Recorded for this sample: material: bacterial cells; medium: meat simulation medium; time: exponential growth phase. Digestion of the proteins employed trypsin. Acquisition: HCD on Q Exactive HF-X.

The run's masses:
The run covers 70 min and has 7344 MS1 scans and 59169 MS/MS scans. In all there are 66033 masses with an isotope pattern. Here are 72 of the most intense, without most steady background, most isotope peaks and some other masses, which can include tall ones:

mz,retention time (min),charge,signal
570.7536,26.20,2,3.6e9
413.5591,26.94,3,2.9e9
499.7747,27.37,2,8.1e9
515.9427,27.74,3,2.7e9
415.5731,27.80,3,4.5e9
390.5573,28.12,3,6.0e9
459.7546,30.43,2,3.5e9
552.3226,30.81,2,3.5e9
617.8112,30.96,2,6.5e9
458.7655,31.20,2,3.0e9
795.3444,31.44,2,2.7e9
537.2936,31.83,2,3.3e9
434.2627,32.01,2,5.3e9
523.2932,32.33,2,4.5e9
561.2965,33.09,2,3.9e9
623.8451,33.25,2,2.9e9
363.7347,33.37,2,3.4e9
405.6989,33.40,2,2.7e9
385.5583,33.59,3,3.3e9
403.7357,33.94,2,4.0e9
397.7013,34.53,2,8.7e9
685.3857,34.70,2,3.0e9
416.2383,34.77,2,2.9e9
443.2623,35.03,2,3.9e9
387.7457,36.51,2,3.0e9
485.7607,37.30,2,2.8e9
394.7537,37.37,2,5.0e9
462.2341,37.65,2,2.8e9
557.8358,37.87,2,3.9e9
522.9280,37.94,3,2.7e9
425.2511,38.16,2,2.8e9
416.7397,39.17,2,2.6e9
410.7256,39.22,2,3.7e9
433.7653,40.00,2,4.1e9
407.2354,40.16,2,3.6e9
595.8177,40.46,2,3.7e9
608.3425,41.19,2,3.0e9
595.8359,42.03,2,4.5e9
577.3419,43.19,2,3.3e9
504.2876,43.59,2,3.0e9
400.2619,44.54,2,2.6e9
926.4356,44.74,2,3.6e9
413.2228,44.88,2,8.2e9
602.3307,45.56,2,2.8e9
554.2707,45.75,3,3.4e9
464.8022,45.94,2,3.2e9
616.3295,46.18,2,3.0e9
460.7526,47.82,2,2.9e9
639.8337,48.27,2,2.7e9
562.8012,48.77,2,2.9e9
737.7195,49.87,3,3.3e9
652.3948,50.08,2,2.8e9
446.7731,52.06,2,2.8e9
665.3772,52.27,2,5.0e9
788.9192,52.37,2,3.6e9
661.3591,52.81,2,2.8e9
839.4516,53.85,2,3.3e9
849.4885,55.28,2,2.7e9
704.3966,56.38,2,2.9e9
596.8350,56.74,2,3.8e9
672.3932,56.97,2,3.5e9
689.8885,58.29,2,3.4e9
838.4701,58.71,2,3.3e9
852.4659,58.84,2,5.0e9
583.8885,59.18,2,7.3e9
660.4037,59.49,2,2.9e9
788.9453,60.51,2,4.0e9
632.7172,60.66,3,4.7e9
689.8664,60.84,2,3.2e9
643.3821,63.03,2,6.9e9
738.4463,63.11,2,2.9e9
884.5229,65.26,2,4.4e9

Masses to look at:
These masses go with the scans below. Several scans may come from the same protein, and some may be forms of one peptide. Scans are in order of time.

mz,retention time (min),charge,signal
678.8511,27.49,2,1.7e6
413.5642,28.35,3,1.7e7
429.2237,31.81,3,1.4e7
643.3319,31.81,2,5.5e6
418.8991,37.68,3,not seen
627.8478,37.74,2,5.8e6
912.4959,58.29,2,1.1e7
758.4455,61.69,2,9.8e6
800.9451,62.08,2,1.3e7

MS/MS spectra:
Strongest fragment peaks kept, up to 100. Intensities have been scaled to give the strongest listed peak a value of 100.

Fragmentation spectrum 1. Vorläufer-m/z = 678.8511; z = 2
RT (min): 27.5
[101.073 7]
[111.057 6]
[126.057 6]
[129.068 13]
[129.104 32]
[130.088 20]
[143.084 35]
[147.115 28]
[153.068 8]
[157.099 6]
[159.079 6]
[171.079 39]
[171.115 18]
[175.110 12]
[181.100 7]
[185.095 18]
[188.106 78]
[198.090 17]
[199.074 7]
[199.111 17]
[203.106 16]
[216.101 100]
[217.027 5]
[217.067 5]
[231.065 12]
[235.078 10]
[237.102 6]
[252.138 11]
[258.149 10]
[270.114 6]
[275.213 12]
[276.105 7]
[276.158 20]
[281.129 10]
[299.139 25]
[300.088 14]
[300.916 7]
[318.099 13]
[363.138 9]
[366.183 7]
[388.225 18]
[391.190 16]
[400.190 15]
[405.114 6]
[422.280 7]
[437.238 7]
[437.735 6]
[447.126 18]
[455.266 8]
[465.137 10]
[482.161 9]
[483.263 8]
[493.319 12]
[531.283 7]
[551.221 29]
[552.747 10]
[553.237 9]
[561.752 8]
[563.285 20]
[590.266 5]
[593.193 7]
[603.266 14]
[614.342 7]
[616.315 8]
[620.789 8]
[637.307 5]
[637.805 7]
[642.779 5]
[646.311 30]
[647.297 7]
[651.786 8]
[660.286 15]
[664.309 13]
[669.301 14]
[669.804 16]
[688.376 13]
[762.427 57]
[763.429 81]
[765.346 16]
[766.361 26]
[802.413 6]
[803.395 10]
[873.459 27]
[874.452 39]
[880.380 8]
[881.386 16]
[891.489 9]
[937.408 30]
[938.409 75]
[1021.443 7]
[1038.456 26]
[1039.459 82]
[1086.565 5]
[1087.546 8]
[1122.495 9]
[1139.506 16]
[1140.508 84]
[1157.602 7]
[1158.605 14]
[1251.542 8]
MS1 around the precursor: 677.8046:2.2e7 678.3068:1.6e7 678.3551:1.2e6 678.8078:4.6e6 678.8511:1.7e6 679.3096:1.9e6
Ion assignments: no assignments
Peptide call: no reliable match

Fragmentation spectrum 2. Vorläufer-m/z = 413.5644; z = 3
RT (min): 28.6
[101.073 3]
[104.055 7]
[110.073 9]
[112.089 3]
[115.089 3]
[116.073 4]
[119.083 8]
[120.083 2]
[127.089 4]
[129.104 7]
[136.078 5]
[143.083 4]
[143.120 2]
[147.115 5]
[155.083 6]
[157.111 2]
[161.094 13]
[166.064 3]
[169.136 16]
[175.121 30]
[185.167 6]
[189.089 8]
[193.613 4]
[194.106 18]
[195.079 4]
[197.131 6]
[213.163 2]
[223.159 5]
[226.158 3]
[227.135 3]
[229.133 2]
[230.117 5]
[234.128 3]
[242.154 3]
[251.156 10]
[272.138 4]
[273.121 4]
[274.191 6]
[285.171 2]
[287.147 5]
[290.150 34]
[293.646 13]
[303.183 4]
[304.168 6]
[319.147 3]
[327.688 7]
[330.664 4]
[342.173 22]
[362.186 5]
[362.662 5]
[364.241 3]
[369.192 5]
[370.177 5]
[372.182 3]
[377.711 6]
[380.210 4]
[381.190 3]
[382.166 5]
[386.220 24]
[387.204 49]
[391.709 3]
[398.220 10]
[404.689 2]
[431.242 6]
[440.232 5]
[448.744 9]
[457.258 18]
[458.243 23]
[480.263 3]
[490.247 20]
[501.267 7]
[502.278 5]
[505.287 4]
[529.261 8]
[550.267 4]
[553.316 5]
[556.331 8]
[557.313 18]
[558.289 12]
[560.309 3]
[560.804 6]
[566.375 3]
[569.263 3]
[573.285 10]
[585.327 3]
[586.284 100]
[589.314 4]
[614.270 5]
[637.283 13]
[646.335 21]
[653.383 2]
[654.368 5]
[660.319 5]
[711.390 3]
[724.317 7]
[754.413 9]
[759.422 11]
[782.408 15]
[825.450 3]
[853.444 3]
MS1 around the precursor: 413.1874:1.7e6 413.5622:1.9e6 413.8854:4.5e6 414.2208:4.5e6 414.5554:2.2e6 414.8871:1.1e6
Ion assignments: 101.073 immonium Q | 110.073 immonium H | 112.089 immonium R-NH3 | 157.111 y(1)-H2O | 175.121 y(1) | 230.117 b(2) | 285.171 y(2)-H2O | 303.183 y(2) | 380.210 y(7)^2+ | 431.242 y(3) | 440.232 y(8)-NH3^2+ | 448.744 y(8)^2+ | 480.263 b(4) | 502.278 y(4) | 505.287 y(9)^2+ | 560.309 y(10)-H2O^2+ | 560.804 y(10)-NH3^2+ | 589.314 y(5) | 646.335 y(6) | 759.422 y(7)
Peptide call: TQLHIGSAQQR (probable, 90%)
Probable second peptide in the scan: RPGSMGPVAPNR, 3+, precursor 413.56. Ions: 386.220 y(3) | 398.220 b(4) | 457.258 y(4) | 529.261 b(5) | 556.331 y(5) | 586.284 b(6) | 653.383 y(6) | 782.408 b(8) | 853.444 b(9)

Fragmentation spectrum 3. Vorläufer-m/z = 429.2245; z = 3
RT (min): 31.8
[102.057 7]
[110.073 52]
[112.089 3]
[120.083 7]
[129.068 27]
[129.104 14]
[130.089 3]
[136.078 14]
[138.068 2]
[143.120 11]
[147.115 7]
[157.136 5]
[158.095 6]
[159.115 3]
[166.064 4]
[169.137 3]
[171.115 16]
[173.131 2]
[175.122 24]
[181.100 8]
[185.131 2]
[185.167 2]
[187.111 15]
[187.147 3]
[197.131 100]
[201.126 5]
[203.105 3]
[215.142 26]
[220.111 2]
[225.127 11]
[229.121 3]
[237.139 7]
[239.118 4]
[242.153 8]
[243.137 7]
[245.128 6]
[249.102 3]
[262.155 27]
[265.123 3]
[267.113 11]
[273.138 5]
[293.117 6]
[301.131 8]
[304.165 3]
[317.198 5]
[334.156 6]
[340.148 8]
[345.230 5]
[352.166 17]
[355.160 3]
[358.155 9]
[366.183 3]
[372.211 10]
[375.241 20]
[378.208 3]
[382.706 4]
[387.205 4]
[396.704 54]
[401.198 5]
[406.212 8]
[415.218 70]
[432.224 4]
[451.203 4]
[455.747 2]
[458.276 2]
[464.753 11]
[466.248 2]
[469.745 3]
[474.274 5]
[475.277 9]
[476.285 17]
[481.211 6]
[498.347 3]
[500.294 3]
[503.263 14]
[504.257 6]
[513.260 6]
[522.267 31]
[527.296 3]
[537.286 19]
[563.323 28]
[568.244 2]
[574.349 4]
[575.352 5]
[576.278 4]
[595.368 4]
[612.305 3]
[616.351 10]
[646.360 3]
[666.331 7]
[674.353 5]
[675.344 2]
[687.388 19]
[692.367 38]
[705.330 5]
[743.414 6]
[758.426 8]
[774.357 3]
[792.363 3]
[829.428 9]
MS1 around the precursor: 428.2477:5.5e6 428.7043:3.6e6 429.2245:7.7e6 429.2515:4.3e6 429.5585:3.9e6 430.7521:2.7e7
Ion assignments: 102.057 a(1) | 110.073 immonium H | 112.089 immonium R-NH3 | 158.095 y(1)-NH3 | 173.131 IS-CO internal | 175.122 y(1) | 201.126 IS internal | 215.142 a(2) | 225.127 b(2)-H2O | 229.121 ID internal | 237.139 VH internal | 239.118 HE-CO internal | 243.137 b(2) | 245.128 y(2)-NH3 | 249.102 HE-H2O internal | 262.155 y(2) | 267.113 HE internal | 352.166 DVH internal | 366.183 VHE internal | 375.241 y(3) | 406.212 y(7)-H2O^2+ | 415.218 y(7)^2+ | 455.747 y(8)-H2O^2+ | 458.276 y(4)-H2O | 464.753 y(8)^2+ | 476.285 y(4) | 481.211 DVHE internal | 513.260 y(9)-H2O^2+ | 522.267 y(9)^2+ | 563.323 y(5) | 674.353 y(6)-H2O | 675.344 y(6)-NH3 | 692.367 y(6) | 705.330 b(6)-H2O | 792.363 b(7)-H2O | 829.428 y(7)
Peptide call: EIDVHESTISR (confident, 99%)

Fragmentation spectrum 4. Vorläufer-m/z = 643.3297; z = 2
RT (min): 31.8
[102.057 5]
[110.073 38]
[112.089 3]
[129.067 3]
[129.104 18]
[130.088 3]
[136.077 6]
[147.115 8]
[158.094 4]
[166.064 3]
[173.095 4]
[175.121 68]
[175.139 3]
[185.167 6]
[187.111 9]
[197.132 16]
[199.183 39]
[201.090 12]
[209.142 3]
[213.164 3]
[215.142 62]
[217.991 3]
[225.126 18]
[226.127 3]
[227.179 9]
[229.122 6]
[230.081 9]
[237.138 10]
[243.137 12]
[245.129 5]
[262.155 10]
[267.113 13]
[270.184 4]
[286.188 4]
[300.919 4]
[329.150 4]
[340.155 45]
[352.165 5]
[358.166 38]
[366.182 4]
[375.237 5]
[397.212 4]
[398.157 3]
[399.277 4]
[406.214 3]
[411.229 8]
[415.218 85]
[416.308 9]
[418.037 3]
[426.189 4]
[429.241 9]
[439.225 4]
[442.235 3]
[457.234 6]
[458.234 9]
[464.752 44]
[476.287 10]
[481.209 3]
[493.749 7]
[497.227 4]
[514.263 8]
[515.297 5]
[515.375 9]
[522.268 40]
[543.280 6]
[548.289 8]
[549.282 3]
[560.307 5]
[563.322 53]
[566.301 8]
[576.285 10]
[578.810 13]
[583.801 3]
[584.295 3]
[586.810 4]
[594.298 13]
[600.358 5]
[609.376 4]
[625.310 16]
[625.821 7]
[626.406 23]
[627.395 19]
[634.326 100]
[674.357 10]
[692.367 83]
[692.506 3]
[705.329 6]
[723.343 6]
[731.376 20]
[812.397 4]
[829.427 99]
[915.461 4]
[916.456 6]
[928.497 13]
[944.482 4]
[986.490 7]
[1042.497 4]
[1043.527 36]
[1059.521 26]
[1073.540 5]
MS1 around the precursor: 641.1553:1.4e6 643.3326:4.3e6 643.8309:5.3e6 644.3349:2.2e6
Same neutral mass as scan 3, in a different charge state and at about the same time. The peaks in common include that scan's y(3), y(4), y(5), y(6), y(7), y(7)^2+, y(8)^2+ and y(9)^2+.
Ion assignments: 102.057 a(1) | 110.073 immonium H | 112.089 immonium R-NH3 | 158.094 y(1)-NH3 | 175.121 y(1) | 209.142 VH-CO internal | 215.142 a(2) | 225.126 b(2)-H2O | 226.127 b(2)-H2O isotope | 229.122 ID internal | 237.138 VH internal | 243.137 b(2) | 245.129 y(2)-NH3 | 262.155 y(2) | 267.113 HE internal | 340.155 b(3)-H2O | 352.165 DVH internal | 358.166 b(3) | 366.182 VHE internal | 375.237 y(3) | 406.214 y(7)-H2O^2+ | 415.218 y(7)^2+ | 429.241 a(4) | 439.225 b(4)-H2O | 457.234 b(4) | 464.752 y(8)^2+ | 476.287 y(4) | 481.209 DVHE internal | 522.268 y(9)^2+ | 563.322 y(5) | 566.301 a(5) | 576.285 b(5)-H2O | 578.810 y(10)^2+ | 594.298 b(5) | 634.326 parent-H2O^2+ | 674.357 y(6)-H2O | 692.367 y(6) | 705.329 b(6)-H2O | 723.343 b(6) | 812.397 y(7)-NH3 | 829.427 y(7) | 928.497 y(8) | 1043.527 y(9)
Peptide call: EIDVHESTISR (confident, 99%)

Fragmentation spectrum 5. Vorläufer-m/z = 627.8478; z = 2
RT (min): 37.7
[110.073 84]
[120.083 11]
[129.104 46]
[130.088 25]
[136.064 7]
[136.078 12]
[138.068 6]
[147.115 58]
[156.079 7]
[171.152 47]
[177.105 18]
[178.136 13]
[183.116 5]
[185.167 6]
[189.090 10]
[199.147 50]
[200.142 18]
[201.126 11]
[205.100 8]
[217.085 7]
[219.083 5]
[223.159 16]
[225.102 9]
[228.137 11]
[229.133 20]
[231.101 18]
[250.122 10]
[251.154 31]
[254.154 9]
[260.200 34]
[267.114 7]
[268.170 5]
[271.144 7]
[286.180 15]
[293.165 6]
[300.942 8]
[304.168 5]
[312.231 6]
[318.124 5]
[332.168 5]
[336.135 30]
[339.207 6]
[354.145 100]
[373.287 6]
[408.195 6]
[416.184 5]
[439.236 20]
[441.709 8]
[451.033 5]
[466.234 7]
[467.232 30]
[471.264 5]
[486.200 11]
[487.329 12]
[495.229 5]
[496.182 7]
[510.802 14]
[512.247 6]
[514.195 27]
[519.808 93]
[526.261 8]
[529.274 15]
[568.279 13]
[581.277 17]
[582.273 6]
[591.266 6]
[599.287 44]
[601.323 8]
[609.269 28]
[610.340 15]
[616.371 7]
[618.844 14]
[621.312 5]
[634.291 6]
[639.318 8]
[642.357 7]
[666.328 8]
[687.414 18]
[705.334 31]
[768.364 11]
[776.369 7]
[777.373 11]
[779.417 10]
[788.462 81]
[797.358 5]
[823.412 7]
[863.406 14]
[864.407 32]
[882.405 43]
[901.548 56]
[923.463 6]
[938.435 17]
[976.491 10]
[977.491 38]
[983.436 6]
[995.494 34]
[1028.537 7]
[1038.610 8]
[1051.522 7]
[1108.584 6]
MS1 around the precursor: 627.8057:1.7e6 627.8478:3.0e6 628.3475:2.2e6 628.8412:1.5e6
Ion assignments: 110.073 immonium H | 129.104 y(1)-H2O | 130.088 y(1)-NH3 | 147.115 y(1) | 189.090 a(2) | 200.142 NI-CO internal | 217.085 b(2) | 223.159 HL-CO internal | 228.137 NI internal | 251.154 HL internal | 260.200 y(2) | 267.114 EH internal | 268.170 LTA-H2O internal | 286.180 LTA internal | 336.135 b(3)-H2O | 354.145 b(3) | 373.287 y(3) | 416.184 TAEN internal | 439.236 a(4) | 441.709 b(8)^2+ | 467.232 b(4) | 487.329 y(4) | 510.802 y(9)-H2O^2+ | 519.808 y(9)^2+ | 568.279 b(5) | 616.371 y(5) | 618.844 parent-H2O^2+ | 621.312 b(6)-H2O | 639.318 b(6) | 687.414 y(6) | 768.364 b(7) | 788.462 y(7) | 882.405 b(8) | 901.548 y(8) | 977.491 b(9)-H2O | 995.494 b(9) | 1038.610 y(9) | 1108.584 b(10)
Peptide call: SEHLTAENIIK (confident, 99%)

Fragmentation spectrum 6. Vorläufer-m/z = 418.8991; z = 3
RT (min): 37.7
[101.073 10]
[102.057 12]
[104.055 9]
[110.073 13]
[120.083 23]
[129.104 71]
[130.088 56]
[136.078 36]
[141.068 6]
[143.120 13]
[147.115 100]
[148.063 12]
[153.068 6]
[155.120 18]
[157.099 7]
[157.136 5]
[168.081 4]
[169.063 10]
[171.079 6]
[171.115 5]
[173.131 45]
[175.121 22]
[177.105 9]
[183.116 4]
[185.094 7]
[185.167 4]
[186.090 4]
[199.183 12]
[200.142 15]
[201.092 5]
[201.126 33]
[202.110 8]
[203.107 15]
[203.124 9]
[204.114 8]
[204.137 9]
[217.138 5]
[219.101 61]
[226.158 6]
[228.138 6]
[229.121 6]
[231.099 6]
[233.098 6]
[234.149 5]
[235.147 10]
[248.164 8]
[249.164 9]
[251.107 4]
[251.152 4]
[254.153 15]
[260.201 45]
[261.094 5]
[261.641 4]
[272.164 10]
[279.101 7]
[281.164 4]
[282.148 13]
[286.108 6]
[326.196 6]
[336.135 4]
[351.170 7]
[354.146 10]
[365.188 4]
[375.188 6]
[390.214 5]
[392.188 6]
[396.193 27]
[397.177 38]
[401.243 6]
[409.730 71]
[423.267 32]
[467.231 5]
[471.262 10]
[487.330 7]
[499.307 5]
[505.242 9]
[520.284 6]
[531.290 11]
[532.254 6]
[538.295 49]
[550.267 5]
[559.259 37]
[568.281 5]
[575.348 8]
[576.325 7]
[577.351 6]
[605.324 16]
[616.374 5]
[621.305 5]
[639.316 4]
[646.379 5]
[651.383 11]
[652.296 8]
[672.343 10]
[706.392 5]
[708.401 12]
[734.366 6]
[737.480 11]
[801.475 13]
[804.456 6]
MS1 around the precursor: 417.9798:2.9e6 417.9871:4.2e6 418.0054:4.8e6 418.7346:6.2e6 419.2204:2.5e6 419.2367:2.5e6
The same neutral mass as scan 5, in a different charge state and at about the same time. Shared peaks include that scan's b(3), b(4), b(5), b(6), y(1), y(2), y(4) and y(5).
Ion assignments: 102.057 immonium E | 110.073 immonium H | 129.104 y(1)-H2O | 130.088 y(1)-NH3 | 147.115 y(1) | 260.201 y(2) | 336.135 b(3)-H2O | 354.146 b(3) | 467.231 b(4) | 487.330 y(4) | 550.267 b(5)-H2O | 568.281 b(5) | 616.374 y(5) | 621.305 b(6)-H2O | 639.316 b(6)
Peptide call: SEHLTAENIIK (confident, 99%)

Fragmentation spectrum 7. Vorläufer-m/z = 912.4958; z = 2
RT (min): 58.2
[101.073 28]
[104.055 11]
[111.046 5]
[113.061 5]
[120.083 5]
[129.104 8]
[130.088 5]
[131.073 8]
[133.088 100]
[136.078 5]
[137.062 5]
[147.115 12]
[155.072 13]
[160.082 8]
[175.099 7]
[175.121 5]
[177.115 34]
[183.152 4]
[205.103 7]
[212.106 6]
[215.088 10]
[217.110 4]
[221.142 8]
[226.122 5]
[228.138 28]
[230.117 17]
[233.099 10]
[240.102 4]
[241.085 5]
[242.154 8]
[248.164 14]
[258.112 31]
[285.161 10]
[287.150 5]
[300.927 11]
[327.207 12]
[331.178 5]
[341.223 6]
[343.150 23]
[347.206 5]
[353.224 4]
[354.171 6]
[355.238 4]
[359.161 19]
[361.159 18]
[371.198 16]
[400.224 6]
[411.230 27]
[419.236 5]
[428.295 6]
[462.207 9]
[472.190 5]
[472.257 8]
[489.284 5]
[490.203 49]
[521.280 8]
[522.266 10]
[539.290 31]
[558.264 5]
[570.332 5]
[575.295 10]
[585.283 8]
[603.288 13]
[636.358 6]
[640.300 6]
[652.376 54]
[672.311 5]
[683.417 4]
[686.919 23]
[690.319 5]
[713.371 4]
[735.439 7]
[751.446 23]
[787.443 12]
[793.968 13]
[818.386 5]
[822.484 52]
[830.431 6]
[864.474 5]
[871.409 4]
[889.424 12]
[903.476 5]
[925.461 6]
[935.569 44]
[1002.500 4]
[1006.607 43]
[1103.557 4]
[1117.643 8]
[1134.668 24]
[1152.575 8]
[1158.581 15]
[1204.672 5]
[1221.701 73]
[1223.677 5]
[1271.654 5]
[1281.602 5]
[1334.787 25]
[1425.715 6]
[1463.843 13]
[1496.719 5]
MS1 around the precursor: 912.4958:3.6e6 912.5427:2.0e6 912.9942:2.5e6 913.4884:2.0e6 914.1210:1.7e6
Ion assignments: 101.073 immonium Q | 104.055 immonium M | 129.104 y(1)-H2O | 130.088 y(1)-NH3 | 136.078 immonium Y | 147.115 y(1) | 205.103 a(2) | 212.106 TQ-H2O internal | 215.088 b(2)-H2O | 230.117 TQ internal | 233.099 b(2) | 240.102 QE-H2O internal | 242.154 LQ internal | 248.164 y(2) | 258.112 QE internal | 341.223 VLQ internal | 343.150 b(3)-H2O | 355.238 AIAV internal | 359.161 TQE internal | 361.159 b(3) | 371.198 QEL internal | 400.224 LSQA internal | 411.230 y(3) | 462.207 a(4) | 472.190 b(4)-H2O | 490.203 b(4) | 521.280 y(4)-H2O | 522.266 y(4)-NH3 | 539.290 y(4) | 575.295 a(5) | 585.283 b(5)-H2O | 603.288 b(5) | 652.376 y(5) | 672.311 b(6)-H2O | 690.319 b(6) | 751.446 y(6) | 787.443 y(14)-H2O^2+ | 818.386 b(7) | 822.484 y(7) | 871.409 b(8)-H2O | 889.424 b(8) | 935.569 y(8) | 1002.500 b(9) | 1006.607 y(9) | 1117.643 y(10)-NH3 | 1134.668 y(10) | 1204.672 y(11)-NH3 | 1221.701 y(11) | 1334.787 y(12) | 1463.843 y(13)
Peptide call: MTQELSQAIAVLQYTK (confident, 99%)

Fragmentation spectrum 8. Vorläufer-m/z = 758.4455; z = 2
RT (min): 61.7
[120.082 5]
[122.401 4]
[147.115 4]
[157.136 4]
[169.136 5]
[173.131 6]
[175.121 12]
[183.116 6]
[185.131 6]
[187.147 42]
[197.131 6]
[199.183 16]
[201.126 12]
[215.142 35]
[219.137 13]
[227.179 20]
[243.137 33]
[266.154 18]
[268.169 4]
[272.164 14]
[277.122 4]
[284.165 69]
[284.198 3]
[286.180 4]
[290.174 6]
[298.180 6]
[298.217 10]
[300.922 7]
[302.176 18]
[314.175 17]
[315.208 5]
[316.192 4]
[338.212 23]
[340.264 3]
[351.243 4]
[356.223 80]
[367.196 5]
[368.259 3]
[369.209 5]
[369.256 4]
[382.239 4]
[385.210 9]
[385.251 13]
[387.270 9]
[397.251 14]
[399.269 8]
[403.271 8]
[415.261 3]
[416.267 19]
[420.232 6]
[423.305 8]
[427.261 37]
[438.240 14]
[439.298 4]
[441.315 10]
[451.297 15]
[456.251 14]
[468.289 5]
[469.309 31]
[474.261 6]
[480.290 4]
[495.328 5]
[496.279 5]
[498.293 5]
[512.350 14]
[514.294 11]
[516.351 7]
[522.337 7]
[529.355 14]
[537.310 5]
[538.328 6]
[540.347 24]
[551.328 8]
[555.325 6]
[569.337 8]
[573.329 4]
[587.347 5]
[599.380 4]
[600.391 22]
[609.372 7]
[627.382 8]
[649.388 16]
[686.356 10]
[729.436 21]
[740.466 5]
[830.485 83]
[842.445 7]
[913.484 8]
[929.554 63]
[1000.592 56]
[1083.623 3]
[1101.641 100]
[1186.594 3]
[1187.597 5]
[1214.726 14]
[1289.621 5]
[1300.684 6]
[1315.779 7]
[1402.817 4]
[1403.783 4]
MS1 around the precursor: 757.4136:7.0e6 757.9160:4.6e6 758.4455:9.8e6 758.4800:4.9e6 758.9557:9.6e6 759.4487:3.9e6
Ion assignments: 157.136 AI-CO internal | 173.131 a(2) | 175.121 y(1) | 183.116 b(2)-H2O | 185.131 AI internal | 187.147 TI-CO internal | 197.131 TI-H2O internal | 199.183 IL-CO internal | 201.126 b(2) | 215.142 TI internal | 227.179 IL internal | 268.169 ITA-H2O internal | 272.164 TAV internal | 284.165 b(3)-H2O | 286.180 ITA internal | 298.180 TIT-H2O internal | 298.217 AIL internal | 302.176 b(3) | 314.175 EAI internal | 316.192 TIT internal | 385.251 ITAV internal | 397.251 b(4)-H2O | 415.261 b(4) | 416.267 y(3) | 427.261 EAIL internal | 529.355 y(4) | 551.328 y(10)^2+ | 569.337 b(6)-H2O | 587.347 b(6) | 600.391 y(5) | 649.388 y(12)-H2O^2+ | 729.436 y(6) | 830.485 y(7) | 929.554 y(8) | 1000.592 y(9) | 1083.623 y(10)-H2O | 1101.641 y(10) | 1214.726 y(11) | 1315.779 y(12) | 1402.817 y(13)
Peptide call: ISTITAVTEAILQR (probable, 90%)

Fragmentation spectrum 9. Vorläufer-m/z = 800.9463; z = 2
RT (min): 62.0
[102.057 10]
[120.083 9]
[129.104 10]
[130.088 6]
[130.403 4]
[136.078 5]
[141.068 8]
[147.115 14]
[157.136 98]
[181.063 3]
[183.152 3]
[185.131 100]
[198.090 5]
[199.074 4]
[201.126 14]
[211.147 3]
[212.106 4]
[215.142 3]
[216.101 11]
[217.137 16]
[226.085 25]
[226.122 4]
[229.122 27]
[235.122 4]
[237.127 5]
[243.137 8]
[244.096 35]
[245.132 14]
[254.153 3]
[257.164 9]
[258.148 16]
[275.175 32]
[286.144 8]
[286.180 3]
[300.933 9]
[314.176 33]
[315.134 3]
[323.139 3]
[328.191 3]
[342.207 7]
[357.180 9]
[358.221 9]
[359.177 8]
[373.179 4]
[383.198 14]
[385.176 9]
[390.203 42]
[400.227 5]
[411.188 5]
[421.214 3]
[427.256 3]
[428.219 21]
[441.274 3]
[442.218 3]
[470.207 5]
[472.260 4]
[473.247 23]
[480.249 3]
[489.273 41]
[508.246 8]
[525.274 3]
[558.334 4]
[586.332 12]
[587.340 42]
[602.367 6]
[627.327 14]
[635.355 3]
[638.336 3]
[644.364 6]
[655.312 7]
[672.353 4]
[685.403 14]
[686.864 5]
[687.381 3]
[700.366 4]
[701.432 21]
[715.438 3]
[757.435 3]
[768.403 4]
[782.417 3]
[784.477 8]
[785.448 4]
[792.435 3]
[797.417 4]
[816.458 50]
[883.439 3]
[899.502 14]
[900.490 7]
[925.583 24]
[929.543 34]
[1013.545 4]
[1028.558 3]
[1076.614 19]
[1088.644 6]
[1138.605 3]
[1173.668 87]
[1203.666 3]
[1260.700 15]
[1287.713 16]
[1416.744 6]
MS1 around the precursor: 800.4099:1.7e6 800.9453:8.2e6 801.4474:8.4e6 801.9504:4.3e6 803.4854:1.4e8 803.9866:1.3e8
Ion assignments: 102.057 immonium E | 120.083 immonium F | 129.104 y(1)-H2O | 130.088 y(1)-NH3 | 147.115 y(1) | 157.136 a(2) | 185.131 b(2) | 212.106 NP internal | 215.142 LE-CO internal | 216.101 EN-CO internal | 217.137 PF-CO internal | 226.085 EN-H2O internal | 243.137 LE internal | 244.096 EN internal | 245.132 PF internal | 257.164 y(2)-H2O | 258.148 y(2)-NH3 | 275.175 y(2) | 286.180 a(3) | 314.176 b(3) | 328.191 DIV internal | 357.180 LEN internal | 358.221 PFL internal | 359.177 NPF internal | 373.179 y(3)-NH3 | 390.203 y(3) | 400.227 a(4) | 428.219 b(4) | 441.274 LDIV internal | 472.260 NPFL internal | 473.247 PFLD internal | 489.273 y(4) | 508.246 b(5)-NH3 | 525.274 b(5) | 586.332 PFLDI internal | 587.340 y(10)^2+ | 635.355 y(11)-H2O^2+ | 644.364 y(11)^2+ | 655.312 b(6)-NH3 | 685.403 PFLDIV internal | 700.366 y(12)-NH3^2+ | 701.432 y(6) | 768.403 b(7)-NH3 | 792.435 parent-NH3^2+ | 816.458 y(7) | 883.439 b(8)-NH3 | 929.543 y(8) | 1013.545 b(9) | 1076.614 y(9) | 1173.668 y(10) | 1287.713 y(11)
Peptide call: ALENPFLDIVVDQK (confident, 99%)
Probable second peptide in the scan: DLIGDYPIINLEVK, 2+, precursor 801.46. Ions: 229.122 b(2) | 342.207 b(3) | 925.583 y(8) | 1088.644 y(9) | 1260.700 y(11)

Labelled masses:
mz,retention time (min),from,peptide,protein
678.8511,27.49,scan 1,not assigned,-
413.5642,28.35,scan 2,TQLHIGSAQQR,rpoN
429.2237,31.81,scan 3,EIDVHESTISR,rpoN
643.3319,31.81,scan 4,EIDVHESTISR,rpoN
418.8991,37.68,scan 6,SEHLTAENIIK,RidA family protein (A0A1D2LKI5)
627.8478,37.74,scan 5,SEHLTAENIIK,RidA family protein (A0A1D2LKI5)
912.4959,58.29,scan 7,MTQELSQAIAVLQYTK,rpoN
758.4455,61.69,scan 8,ISTITAVTEAILQR,rpoN
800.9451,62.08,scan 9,ALENPFLDIVVDQK,rpoN

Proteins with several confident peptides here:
- Scans 2, 3, 4, 7, 8 and 9: 5 peptides of RNA polymerase sigma-54 factor (rpoN, A0A1D2LU76). These scans cover residues 17-32, 43-56, 303-316, 339-349 and 426-436 of its 439 residues.